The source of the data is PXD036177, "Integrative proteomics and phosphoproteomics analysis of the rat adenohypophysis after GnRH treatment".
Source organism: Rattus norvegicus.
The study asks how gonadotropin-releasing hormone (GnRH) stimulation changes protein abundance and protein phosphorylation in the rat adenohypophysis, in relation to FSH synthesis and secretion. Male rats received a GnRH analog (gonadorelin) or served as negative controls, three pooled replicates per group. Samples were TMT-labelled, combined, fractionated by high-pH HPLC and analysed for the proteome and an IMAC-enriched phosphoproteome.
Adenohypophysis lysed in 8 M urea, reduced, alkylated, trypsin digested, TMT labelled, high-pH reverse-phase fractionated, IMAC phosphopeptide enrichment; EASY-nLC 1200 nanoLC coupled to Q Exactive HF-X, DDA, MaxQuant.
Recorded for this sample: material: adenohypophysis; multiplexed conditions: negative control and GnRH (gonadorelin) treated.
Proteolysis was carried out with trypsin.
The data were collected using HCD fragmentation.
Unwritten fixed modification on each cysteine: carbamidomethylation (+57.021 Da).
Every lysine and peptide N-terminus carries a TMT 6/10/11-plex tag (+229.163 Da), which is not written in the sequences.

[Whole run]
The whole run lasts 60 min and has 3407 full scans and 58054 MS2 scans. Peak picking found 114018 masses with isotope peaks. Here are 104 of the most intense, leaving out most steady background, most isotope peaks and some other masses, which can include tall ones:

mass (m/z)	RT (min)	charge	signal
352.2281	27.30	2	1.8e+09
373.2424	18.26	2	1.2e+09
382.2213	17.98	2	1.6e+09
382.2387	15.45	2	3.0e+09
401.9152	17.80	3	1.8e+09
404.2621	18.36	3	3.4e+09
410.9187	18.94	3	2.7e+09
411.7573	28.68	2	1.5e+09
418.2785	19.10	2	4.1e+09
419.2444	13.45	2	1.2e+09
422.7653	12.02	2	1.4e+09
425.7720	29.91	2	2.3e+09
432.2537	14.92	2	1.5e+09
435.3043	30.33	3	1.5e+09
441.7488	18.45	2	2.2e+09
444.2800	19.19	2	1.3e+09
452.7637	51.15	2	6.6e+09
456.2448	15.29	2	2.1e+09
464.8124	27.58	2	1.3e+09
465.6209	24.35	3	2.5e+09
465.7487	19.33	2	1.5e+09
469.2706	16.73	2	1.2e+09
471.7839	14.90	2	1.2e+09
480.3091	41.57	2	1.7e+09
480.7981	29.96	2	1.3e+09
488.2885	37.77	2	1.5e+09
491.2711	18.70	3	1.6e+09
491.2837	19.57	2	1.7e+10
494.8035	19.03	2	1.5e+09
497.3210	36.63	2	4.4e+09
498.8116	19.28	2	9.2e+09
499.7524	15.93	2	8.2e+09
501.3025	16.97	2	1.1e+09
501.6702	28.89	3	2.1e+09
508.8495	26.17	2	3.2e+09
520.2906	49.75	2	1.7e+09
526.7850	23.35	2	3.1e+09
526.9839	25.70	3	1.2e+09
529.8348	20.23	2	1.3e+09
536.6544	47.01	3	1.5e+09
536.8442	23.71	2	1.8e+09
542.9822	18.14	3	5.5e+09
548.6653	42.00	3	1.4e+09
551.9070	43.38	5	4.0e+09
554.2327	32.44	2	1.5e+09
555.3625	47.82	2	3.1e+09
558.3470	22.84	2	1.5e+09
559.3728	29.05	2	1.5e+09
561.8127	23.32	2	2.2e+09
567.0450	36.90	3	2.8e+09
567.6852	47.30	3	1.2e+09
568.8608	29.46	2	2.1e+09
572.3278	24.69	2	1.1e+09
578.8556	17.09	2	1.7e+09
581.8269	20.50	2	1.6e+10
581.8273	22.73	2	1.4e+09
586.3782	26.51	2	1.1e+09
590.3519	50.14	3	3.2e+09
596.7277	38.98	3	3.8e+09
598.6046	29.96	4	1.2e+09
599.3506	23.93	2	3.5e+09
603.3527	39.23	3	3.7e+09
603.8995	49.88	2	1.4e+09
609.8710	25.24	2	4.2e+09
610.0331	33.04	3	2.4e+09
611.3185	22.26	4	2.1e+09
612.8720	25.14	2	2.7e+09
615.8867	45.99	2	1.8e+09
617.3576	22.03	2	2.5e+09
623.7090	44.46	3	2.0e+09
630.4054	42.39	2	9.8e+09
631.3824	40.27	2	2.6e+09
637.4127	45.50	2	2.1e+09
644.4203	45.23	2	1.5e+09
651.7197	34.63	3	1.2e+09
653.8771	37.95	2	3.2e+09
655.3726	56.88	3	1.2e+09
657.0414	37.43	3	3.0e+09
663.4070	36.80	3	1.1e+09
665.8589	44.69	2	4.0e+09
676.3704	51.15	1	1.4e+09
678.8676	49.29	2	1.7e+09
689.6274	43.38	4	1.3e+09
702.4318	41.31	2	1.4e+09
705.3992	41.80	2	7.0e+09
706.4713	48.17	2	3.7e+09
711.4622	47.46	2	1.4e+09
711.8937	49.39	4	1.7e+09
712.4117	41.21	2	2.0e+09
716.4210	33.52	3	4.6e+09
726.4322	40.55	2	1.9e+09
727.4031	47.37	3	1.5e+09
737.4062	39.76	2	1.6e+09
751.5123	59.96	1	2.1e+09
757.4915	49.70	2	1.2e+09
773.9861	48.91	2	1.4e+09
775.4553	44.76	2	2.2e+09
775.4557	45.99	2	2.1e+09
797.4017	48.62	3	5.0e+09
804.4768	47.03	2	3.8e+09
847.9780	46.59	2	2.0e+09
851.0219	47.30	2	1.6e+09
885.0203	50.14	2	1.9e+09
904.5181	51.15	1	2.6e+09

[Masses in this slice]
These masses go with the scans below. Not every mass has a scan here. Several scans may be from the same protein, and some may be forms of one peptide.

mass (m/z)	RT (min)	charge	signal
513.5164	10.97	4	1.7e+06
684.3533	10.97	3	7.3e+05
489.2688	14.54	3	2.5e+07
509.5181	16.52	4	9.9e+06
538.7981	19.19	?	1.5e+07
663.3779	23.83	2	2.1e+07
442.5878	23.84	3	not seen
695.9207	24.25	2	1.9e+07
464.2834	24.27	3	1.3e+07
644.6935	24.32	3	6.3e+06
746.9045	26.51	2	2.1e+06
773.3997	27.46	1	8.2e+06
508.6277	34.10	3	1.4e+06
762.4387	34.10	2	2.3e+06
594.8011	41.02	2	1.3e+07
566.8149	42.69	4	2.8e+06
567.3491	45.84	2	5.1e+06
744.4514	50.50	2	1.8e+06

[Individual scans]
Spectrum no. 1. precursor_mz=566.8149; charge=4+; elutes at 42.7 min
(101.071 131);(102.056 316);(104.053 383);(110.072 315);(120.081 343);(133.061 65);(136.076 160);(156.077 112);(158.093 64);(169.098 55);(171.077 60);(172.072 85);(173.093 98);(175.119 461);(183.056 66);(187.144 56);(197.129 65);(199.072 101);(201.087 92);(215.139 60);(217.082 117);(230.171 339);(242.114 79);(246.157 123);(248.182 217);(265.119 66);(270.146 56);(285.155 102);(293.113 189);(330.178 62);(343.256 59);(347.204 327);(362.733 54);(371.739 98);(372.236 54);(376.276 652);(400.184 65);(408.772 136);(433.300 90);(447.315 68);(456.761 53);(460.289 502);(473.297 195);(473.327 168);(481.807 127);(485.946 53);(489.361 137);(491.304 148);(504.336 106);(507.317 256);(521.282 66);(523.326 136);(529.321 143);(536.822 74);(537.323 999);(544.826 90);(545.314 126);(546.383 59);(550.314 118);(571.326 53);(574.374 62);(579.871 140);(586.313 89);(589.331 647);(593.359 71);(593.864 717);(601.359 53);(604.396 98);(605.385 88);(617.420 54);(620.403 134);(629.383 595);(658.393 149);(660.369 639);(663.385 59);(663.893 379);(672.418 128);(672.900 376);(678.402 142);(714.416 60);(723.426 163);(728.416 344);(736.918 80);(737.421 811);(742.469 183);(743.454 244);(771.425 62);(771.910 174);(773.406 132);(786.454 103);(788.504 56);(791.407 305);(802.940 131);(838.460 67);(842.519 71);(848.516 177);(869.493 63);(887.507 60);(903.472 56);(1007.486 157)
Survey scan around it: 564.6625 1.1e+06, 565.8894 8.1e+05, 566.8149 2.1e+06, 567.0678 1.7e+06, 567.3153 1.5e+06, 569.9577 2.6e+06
Explained peaks: 175.12: y1, 246.16: y2, 347.20: y3, 460.29: y4, 589.33: y5, 660.37: y6, 791.41: y7, 1007.49: y9, 408.77: b3(2+), 473.30: b4(2+), 537.32: b5(2+), 593.86: b6(2+), 629.38: b7(2+), 672.90: b8(2+), 737.42: b9(2+), 802.94: b10(2+), 838.46: b11(2+), 158.09: y1-NH3, 330.18: y3-NH3, 571.33: y5-H2O, 773.41: y7-H2O, 663.89: b8-H2O(2+), 728.42: b9-H2O(2+), 173.09: internal-TA, 187.14: internal-LT-CO, 197.13: internal-LT-H2O, 199.07: internal-SE-H2O, 201.09: internal-AE, 215.14: internal-LT, 217.08: internal-SE, 101.07: imm. Q, 102.06: imm. E, 104.05: imm. M, 230.17: intact tag
Best candidate: KTQEQLASEMAELTAR 99%
Source protein: Moesin (Msn, O35763)

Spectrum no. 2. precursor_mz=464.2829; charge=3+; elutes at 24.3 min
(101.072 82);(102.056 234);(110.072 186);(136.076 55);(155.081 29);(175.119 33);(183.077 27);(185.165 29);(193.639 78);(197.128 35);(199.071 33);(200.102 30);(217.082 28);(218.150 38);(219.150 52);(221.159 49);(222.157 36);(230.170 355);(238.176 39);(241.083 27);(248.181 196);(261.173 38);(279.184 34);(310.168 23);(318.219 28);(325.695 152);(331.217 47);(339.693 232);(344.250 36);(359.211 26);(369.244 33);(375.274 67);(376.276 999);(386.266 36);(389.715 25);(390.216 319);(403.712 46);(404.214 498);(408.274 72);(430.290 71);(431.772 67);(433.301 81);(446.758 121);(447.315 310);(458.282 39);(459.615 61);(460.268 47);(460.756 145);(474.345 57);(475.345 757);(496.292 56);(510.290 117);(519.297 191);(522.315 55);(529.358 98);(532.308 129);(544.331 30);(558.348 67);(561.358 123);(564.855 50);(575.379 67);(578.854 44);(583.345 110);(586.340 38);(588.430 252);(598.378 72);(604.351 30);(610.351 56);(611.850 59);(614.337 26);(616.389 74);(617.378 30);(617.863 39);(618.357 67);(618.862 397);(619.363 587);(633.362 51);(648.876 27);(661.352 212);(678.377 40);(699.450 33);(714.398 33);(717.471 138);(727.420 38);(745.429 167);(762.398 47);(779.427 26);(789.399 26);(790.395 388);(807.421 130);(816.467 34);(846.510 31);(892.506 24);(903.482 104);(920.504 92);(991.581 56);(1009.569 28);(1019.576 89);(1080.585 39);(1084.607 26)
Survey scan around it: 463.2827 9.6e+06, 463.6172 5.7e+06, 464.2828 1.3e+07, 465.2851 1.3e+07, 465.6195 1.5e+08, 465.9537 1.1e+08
Explained peaks: 376.28: y1, 447.32: y2, 575.38: y3, 430.29: b2, 529.36: b3, 616.39: b4, 745.43: b5, 816.47: b6, 558.35: y3-NH3, 598.38: b4-H2O, 727.42: b5-H2O, 458.28: parent-H2O(3+), 101.07: imm. Q, 102.06: imm. E, 230.17: intact tag
Best candidate: VTVSEAQAK 99%
Source protein: Sodium/potassium/calcium exchanger 2 (Slc24a2, O54701)

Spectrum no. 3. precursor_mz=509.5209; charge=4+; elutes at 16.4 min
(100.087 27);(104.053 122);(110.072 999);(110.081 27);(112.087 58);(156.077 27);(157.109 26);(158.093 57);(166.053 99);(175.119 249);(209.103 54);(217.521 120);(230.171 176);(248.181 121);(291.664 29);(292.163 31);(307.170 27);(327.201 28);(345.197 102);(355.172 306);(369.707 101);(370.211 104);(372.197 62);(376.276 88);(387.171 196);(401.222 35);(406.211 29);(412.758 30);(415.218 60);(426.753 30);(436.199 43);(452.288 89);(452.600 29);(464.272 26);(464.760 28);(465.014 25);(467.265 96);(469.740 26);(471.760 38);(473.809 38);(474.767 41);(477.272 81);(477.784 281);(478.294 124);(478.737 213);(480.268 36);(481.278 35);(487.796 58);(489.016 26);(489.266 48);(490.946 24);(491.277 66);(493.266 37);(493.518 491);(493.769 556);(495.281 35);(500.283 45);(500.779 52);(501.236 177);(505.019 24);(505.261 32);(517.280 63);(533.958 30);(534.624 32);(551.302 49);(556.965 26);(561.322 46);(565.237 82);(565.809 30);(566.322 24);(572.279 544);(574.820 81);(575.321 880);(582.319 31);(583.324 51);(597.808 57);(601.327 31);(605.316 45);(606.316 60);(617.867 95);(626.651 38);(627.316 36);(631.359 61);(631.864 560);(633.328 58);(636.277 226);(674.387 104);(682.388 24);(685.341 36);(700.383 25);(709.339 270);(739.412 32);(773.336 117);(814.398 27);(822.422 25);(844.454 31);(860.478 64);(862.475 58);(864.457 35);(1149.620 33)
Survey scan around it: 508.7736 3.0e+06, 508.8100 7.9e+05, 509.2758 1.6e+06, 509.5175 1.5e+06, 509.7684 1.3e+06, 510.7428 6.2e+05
Explained peaks: 175.12: y1, 436.20: y3, 565.24: y4, 636.28: y5, 773.34: y6, 387.17: y6(2+), 452.29: b4(2+), 575.32: b6(2+), 631.86: b7(2+), 467.27: b8(3+), 490.95: b9(3+), 533.96: b10(3+), 157.11: y1-H2O, 158.09: y1-NH3, 372.20: y3-CH4SO, 572.28: y5-CH4SO, 709.34: y6-CH4SO, 355.17: y6-CH4SO(2+), 822.42: y7-CH4SO, 566.32: b6-H2O(2+), 493.52: parent-CH4SO(4+), 505.02: parent-H2O(4+), 505.26: parent-NH3(4+), 104.05: imm. M, 110.07: imm. H, 112.09: imm. R-NH3, 230.17: intact tag, 493.77: parent-CH4SO(4+) iso1
Best candidate: KTTNDMIHAENM[+15.9949]R 95%
Source protein: Moesin (Msn, O35763)

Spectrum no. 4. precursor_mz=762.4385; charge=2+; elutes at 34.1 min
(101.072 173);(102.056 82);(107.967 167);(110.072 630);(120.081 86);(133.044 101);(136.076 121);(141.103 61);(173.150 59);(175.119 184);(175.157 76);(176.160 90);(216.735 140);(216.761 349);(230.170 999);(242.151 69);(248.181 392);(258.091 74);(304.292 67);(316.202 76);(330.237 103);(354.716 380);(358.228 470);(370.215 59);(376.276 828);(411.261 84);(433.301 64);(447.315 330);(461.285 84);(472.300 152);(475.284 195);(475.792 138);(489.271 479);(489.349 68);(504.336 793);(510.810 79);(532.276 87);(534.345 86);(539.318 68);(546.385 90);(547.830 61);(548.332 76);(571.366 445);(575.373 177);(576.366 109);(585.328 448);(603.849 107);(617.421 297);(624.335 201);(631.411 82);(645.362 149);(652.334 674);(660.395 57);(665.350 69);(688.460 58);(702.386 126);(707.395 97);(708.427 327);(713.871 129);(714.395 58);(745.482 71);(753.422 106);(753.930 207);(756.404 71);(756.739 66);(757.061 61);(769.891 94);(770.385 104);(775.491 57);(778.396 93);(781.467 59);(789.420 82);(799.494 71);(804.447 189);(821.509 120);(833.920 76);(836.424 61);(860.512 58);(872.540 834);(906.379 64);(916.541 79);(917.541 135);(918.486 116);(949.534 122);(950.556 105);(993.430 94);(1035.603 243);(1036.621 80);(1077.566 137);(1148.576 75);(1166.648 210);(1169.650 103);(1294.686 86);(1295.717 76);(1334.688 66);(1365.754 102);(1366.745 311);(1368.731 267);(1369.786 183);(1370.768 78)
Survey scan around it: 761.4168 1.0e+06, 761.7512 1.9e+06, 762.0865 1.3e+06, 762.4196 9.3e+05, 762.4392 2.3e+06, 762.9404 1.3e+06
Explained peaks: 376.28: y1, 447.32: y2, 575.37: y3, 688.46: y4, 775.49: y5, 872.54: y6, 1035.60: y7, 1166.65: y8, 358.23: b1, 489.27: b2, 652.33: b3, 836.42: b5, 1077.57: b7, 330.24: a1, 624.34: a3, 753.42: parent-H2O(2+), 753.93: parent-NH3(2+), 101.07: imm. Q, 136.08: imm. Y, 230.17: intact tag
Best candidate: QMYPSIQAK 99%
Source protein: Neurofibromin (Nf1, P97526)
Further peaks fit a co-eluting peptide: ACALGSEQSGSSCVPCPPGHYIEK/4 at m/z 763.12, with 532.28: b3, 645.36: b4, 702.39: b5, 781.47: y4, 789.42: b6, 1169.65: y8

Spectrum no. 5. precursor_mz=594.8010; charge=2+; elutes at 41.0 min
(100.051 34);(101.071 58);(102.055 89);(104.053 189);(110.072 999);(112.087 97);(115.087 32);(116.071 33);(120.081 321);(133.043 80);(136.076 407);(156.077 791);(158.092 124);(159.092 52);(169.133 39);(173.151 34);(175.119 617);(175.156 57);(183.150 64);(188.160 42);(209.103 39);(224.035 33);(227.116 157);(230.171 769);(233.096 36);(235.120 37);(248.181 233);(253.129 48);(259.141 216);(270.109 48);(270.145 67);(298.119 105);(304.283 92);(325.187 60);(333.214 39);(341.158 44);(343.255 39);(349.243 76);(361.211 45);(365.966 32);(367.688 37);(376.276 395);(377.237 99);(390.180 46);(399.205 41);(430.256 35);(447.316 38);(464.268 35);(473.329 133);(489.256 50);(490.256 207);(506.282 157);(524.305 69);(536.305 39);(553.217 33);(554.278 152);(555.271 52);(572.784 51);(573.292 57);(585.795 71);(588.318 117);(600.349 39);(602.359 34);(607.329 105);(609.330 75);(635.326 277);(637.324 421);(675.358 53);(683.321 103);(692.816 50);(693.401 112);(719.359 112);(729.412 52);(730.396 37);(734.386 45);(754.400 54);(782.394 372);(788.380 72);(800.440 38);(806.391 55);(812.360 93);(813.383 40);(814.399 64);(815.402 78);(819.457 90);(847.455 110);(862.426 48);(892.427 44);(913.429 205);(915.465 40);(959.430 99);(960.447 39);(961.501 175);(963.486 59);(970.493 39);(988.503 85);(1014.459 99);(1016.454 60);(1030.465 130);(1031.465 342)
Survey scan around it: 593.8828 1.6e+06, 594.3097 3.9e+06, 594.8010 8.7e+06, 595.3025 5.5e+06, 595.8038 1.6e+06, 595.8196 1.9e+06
Explained peaks: 175.12: y1, 554.28: y4, 683.32: y5, 812.36: y6, 377.24: b1, 506.28: b2, 635.33: b3, 782.39: b4, 913.43: b5, 158.09: y1-NH3, 259.14: y2-NH3, 390.18: y3-NH3, 349.24: a1, 607.33: a3, 754.40: a4, 585.80: parent-H2O(2+), 102.06: imm. E, 104.05: imm. M, 112.09: imm. R-NH3, 120.08: imm. F, 230.17: intact tag
Best candidate: FEEFMTR 99%
Source protein: Neurofibromin (Nf1, P97526)

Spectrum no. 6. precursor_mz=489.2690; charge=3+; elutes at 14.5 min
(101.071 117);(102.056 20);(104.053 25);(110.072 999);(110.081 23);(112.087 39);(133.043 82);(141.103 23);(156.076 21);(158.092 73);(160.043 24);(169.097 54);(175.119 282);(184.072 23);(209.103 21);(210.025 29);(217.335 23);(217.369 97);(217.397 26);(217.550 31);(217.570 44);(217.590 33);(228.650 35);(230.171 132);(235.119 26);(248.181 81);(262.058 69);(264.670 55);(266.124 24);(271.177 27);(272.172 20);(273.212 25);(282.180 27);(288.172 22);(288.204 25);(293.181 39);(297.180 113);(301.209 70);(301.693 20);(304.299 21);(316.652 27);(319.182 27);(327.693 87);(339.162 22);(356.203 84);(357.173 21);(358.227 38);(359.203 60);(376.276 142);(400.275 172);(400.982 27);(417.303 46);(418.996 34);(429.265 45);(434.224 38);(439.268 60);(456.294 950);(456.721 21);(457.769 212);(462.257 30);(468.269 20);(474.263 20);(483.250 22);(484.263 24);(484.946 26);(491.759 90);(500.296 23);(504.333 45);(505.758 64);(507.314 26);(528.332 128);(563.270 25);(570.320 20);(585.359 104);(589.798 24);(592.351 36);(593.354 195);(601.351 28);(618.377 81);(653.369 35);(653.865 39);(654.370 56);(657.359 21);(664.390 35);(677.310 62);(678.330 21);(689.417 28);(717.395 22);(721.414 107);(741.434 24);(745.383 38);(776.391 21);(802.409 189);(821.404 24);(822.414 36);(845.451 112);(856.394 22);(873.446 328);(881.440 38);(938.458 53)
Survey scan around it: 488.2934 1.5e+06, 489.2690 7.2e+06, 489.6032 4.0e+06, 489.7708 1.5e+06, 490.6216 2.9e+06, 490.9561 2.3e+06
Explained peaks: 175.12: y1, 288.20: y2, 456.29: y4, 228.65: y4(2+), 593.35: y5, 297.18: y5(2+), 664.39: y6, 721.41: y7, 881.44: y8, 938.46: y9, 301.21: b1, 400.28: b2, 528.33: b3, 585.36: b4, 745.38: b5, 802.41: b6, 873.45: b7, 505.76: b8(2+), 589.80: b10(2+), 158.09: y1-NH3, 271.18: y2-NH3, 439.27: y4-NH3, 273.21: a1, 717.40: a5, 845.45: a7, 141.10: internal-PA-CO, 169.10: internal-PA, 209.10: internal-AH, 235.12: internal-HP, 266.12: internal-GAH, 282.18: internal-PAL, 101.07: imm. Q, 110.07: imm. H, 112.09: imm. R-NH3, 133.04: imm. C(cam), 230.17: intact tag
Best candidate: AVQGCGAHPALR 99%
Source protein: Neurofibromin (Nf1, P97526)

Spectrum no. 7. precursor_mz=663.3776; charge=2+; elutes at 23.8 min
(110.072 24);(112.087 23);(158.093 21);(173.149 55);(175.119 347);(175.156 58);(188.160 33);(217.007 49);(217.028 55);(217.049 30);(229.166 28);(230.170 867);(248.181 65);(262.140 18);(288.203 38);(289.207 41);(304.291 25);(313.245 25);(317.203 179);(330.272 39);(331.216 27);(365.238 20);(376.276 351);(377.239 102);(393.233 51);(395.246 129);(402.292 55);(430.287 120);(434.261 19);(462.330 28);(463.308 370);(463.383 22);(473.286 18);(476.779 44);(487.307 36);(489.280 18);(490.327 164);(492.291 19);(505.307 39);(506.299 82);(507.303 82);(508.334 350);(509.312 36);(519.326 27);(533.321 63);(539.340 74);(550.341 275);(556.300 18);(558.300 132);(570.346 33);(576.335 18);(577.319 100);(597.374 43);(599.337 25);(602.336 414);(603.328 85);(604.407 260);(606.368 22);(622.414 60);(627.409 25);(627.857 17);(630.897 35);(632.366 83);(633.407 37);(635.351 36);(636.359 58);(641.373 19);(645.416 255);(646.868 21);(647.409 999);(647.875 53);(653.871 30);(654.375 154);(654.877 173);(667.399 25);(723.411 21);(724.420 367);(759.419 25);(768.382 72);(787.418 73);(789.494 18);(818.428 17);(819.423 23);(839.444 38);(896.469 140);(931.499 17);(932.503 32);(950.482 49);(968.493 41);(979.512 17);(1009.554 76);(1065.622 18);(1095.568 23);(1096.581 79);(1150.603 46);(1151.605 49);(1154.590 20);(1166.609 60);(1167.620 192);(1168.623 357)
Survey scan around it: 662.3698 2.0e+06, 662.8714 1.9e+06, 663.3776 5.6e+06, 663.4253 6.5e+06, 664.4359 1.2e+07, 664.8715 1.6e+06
Explained peaks: 376.28: y1, 539.34: y2, 667.40: y3, 724.42: y4, 839.44: y5, 896.47: y6, 1009.55: y7, 317.20: b1, 430.29: b2, 487.31: b3, 602.34: b4, 787.42: b6, 950.48: b7, 289.21: a1, 402.29: a2, 759.42: a6, 654.38: parent-H2O(2+), 230.17: intact tag, 654.88: parent-H2O(2+) iso1
Best candidate: SIGDGQYK 99%
Source protein: Integrin-linked kinase-associated serine/threonine phosphatase 2C (Ilkap, Q9Z1Z6)

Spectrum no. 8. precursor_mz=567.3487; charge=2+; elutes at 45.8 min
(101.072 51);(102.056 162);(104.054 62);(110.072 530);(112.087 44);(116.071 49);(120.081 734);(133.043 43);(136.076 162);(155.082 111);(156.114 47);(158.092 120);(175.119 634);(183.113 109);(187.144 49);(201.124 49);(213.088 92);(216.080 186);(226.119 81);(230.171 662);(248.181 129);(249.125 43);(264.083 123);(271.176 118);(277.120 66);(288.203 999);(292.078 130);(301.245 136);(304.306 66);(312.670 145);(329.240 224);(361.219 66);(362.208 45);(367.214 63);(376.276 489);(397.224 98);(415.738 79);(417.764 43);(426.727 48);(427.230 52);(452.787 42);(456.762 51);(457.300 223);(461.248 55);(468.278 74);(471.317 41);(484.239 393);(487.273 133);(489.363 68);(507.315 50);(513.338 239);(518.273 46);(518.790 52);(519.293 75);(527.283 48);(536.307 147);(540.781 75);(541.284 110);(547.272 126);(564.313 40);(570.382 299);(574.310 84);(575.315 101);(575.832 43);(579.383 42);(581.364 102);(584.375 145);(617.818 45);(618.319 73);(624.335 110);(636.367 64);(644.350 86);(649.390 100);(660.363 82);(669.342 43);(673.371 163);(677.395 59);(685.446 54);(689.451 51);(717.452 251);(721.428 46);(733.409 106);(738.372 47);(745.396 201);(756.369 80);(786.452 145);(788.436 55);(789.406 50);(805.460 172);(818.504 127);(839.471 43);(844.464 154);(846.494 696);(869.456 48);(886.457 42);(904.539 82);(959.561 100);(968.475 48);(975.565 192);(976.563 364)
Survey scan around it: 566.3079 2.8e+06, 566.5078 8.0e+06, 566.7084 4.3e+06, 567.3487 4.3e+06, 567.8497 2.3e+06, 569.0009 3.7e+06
Explained peaks: 175.12: y1, 288.20: y2, 564.31: y4, 677.40: y5, 805.46: y6, 329.24: b1, 457.30: b2, 570.38: b3, 717.45: b4, 846.49: b5, 158.09: y1-NH3, 271.18: y2-NH3, 788.44: y6-NH3, 301.25: a1, 689.45: a4, 818.50: a5, 101.07: imm. Q, 102.06: imm. E, 112.09: imm. R-NH3, 120.08: imm. F, 230.17: intact tag
Best candidate: VQLFEIR 99%
Source protein: Arrestin domain-containing protein 1 (Arrdc1, B0BNL6)

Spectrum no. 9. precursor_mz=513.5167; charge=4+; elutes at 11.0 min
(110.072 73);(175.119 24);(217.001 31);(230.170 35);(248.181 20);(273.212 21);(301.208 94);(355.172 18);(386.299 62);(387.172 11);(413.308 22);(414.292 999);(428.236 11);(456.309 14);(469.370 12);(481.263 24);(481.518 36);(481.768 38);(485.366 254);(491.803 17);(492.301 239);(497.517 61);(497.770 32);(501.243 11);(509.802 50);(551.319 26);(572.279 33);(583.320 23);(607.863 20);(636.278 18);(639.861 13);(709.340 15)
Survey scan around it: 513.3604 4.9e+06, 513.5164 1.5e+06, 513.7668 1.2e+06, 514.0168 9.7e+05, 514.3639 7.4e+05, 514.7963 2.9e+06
Relative to scan 3, this peptide measures about 15.98 Da heavier. Shared peaks include that scan's y1, y5 and y6(2+). Moved by the same mass, divided by the ion's charge: that scan's b6(2+) to 583.32, b7(2+) to 639.86.
Explained peaks: 175.12: y1, 636.28: y5, 387.17: y6(2+), 509.80: b5(2+), 583.32: b6(2+), 639.86: b7(2+), 501.24: y4-CH4SO, 572.28: y5-CH4SO, 709.34: y6-CH4SO, 355.17: y6-CH4SO(2+), 497.52: parent-CH4SO(4+), 110.07: imm. H, 230.17: intact tag, 497.77: parent-CH4SO(4+) iso1
Best candidate: KTTNDM[+15.9949]IHAENM[+15.9949]R 90%
Source protein: Moesin (Msn, O35763)

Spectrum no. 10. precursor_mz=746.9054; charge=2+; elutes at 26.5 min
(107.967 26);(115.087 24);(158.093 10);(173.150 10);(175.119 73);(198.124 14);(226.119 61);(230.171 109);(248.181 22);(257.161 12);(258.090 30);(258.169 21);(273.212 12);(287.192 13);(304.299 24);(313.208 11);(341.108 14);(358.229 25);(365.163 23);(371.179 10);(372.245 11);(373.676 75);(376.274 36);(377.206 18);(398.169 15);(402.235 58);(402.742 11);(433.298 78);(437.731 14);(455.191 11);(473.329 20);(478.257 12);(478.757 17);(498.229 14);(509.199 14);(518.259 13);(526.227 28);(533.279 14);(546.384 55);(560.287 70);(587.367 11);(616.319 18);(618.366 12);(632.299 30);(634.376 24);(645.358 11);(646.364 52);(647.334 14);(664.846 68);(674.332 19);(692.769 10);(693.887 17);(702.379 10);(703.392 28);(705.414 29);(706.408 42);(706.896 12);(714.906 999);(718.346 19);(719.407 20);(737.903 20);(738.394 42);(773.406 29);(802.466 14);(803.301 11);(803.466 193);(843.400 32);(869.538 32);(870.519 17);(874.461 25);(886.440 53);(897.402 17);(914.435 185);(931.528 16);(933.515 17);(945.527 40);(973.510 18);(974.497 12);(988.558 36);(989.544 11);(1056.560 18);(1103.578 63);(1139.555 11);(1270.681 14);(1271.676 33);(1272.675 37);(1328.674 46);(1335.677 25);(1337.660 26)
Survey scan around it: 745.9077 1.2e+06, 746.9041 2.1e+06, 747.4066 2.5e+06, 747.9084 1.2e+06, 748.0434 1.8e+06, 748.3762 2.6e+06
Explained peaks: 175.12: y1, 933.52: y8, 287.19: b1, 560.29: b4, 674.33: b5, 773.41: b6, 874.46: b7, 973.51: b8, 158.09: y1-NH3, 257.16: y2-NH3, 703.39: y6-NH3, 1056.56: b9-CH4SO, 945.53: a8, 714.91: parent-CH4SO(2+), 737.90: parent-H2O(2+), 738.39: parent-NH3(2+), 230.17: intact tag
Best candidate: GSADNVTVM[+15.9949]VVR 90%
Source protein: Integrin-linked kinase-associated serine/threonine phosphatase 2C (Ilkap, Q9Z1Z6)

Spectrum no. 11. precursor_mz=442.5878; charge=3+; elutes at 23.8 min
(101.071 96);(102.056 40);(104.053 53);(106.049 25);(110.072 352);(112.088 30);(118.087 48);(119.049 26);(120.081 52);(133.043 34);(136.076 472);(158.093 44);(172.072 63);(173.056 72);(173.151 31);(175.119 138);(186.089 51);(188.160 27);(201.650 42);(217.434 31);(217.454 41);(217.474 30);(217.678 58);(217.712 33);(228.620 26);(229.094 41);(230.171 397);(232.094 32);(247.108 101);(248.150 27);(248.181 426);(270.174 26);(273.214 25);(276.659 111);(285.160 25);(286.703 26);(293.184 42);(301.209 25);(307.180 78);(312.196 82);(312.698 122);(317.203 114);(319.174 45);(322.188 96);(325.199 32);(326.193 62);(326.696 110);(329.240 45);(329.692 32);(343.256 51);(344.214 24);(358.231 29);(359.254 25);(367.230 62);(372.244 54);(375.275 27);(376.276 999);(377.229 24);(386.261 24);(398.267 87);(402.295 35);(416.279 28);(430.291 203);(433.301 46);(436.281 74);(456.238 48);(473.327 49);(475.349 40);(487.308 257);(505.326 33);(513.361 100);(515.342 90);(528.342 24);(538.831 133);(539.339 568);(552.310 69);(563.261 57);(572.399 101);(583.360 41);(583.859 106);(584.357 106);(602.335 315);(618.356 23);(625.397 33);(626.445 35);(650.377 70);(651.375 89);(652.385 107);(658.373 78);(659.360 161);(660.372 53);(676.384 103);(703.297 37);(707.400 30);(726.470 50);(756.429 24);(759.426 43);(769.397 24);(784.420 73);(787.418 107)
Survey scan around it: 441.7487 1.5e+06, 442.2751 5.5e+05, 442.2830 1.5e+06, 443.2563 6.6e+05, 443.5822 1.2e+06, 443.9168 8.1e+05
Same neutral mass as scan 7, at another charge and at about the same time. Shared peaks include that scan's b1, b2, b3, b4, b6, y1 and y2.
Explained peaks: 376.28: y1, 539.34: y2, 270.17: y2(2+), 317.20: b1, 430.29: b2, 487.31: b3, 602.34: b4, 659.36: b5, 787.42: b6, 359.25: y1-NH3, 650.38: y3-NH3, 707.40: y4-NH3, 769.40: b6-H2O, 402.30: a2, 759.43: a6, 101.07: imm. Q, 136.08: imm. Y, 230.17: intact tag
Best candidate: SIGDGQYK 99%
Source protein: Integrin-linked kinase-associated serine/threonine phosphatase 2C (Ilkap, Q9Z1Z6)

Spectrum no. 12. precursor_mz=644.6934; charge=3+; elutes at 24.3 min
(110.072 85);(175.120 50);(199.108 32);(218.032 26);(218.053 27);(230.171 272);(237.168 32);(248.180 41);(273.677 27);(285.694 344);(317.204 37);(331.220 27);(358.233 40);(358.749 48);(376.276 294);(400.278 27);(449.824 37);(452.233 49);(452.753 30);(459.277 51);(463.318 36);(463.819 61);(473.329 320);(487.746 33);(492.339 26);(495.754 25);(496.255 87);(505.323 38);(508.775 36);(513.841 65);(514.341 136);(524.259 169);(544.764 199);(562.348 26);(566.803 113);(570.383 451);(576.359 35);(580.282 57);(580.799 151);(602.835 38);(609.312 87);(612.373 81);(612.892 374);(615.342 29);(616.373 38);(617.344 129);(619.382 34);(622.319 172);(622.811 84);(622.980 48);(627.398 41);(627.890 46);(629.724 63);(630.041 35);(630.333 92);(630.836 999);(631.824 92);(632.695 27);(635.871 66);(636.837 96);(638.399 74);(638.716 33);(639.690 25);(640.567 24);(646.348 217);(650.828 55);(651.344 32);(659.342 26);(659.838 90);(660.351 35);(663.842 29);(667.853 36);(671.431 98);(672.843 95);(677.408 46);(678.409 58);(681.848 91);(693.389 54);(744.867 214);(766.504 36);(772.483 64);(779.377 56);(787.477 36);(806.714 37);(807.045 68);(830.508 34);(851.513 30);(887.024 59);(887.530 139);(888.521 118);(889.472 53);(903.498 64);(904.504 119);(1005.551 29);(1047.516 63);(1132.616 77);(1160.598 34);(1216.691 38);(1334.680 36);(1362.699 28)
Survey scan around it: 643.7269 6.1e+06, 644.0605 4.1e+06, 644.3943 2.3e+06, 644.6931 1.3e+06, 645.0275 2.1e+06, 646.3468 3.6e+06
Explained peaks: 376.28: y1, 473.33: y2, 237.17: y2(2+), 570.38: y3, 285.69: y3(2+), 671.43: y4, 772.48: y5, 452.23: b5(2+), 495.75: b6(2+), 1047.52: b7, 524.26: b7(2+), 1160.60: b8, 580.80: b8(2+), 1362.70: b10, 681.85: b10(2+), 636.84: y10-NH3(2+), 622.32: b9-H2O(2+), 622.81: b9-NH3(2+), 672.84: b10-H2O(2+), 230.17: intact tag
Best candidate: RQEMESGITTPPK 99%
Source protein: Neurofibromin (Nf1, P97526)

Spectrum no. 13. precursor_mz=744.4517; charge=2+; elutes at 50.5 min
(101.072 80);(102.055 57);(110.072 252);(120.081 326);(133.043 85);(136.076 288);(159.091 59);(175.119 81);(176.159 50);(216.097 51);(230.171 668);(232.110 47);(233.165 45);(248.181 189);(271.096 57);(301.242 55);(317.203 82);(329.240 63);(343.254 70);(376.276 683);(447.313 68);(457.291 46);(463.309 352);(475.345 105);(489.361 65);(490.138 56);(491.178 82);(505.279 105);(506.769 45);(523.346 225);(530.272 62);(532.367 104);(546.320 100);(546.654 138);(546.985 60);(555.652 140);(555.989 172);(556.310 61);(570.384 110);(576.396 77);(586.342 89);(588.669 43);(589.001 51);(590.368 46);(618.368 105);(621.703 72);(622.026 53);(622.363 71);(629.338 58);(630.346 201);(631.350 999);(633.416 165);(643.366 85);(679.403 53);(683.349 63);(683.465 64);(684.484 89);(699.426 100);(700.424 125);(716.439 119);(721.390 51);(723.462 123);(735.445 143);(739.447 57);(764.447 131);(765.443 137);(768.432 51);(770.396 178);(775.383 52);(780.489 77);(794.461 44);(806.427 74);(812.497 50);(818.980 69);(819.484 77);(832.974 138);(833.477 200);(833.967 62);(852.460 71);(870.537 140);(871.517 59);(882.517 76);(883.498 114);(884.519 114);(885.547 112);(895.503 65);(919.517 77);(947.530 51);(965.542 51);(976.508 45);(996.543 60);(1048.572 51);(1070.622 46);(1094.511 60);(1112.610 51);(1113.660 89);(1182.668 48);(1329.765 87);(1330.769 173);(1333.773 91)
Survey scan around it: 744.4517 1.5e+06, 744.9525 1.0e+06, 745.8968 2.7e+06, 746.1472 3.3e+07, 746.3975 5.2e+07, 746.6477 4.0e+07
Explained peaks: 376.28: y1, 523.35: y2, 723.46: y4, 870.54: y5, 586.34: y8(2+), 317.20: b1, 505.28: b3, 618.37: b4, 765.44: b5, 852.46: b6, 965.54: b7, 1112.61: b8, 947.53: b7-H2O, 590.37: a4, 735.45: parent-H2O(2+), 120.08: imm. F, 230.17: intact tag
Best candidate: STSIFSIFK 99%
Source protein: Maestro heat-like repeat family member 1 (Mroh1, A0A0G2JV05)

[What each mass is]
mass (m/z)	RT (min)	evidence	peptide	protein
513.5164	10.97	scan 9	KTTNDM[+15.9949]IHAENM[+15.9949]R	Msn
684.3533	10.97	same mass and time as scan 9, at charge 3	KTTNDM[+15.9949]IHAENM[+15.9949]R	Msn
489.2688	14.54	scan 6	AVQGCGAHPALR	Nf1
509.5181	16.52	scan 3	KTTNDMIHAENM[+15.9949]R	Msn
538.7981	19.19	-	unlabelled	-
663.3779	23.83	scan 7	SIGDGQYK	Ilkap
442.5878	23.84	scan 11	SIGDGQYK	Ilkap
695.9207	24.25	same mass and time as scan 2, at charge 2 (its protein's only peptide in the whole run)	VTVSEAQAK	Slc24a2 (rests on one peptide)
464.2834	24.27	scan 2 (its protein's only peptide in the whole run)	VTVSEAQAK	Slc24a2 (rests on one peptide)
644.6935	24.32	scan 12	RQEMESGITTPPK	Nf1
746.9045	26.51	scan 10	GSADNVTVM[+15.9949]VVR	Ilkap
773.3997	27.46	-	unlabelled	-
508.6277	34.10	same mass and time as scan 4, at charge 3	QMYPSIQAK	Nf1
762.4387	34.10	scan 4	QMYPSIQAK	Nf1
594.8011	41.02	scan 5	FEEFMTR	Nf1
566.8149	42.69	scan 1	KTQEQLASEMAELTAR	Msn
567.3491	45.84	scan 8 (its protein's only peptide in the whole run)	VQLFEIR	Arrdc1 (rests on one peptide)
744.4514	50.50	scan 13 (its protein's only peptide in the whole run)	STSIFSIFK	Mroh1 (rests on one peptide)

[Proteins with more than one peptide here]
- Scans 1, 3 and 9: 2 peptides of Moesin (Msn, O35763). These scans cover residues 412-427 and 538-550 of its 577 residues.
- Scans 4, 5, 6 and 12: 4 peptides of Neurofibromin (Nf1, P97526). These scans cover residues 450-461, 1550-1556, 1968-1976 and 2537-2549 of its 2820 residues.
- Scans 7, 10 and 11: 2 peptides of Integrin-linked kinase-associated serine/threonine phosphatase 2C (Ilkap, Q9Z1Z6). These scans cover residues 292-299 and 378-389 of its 392 residues.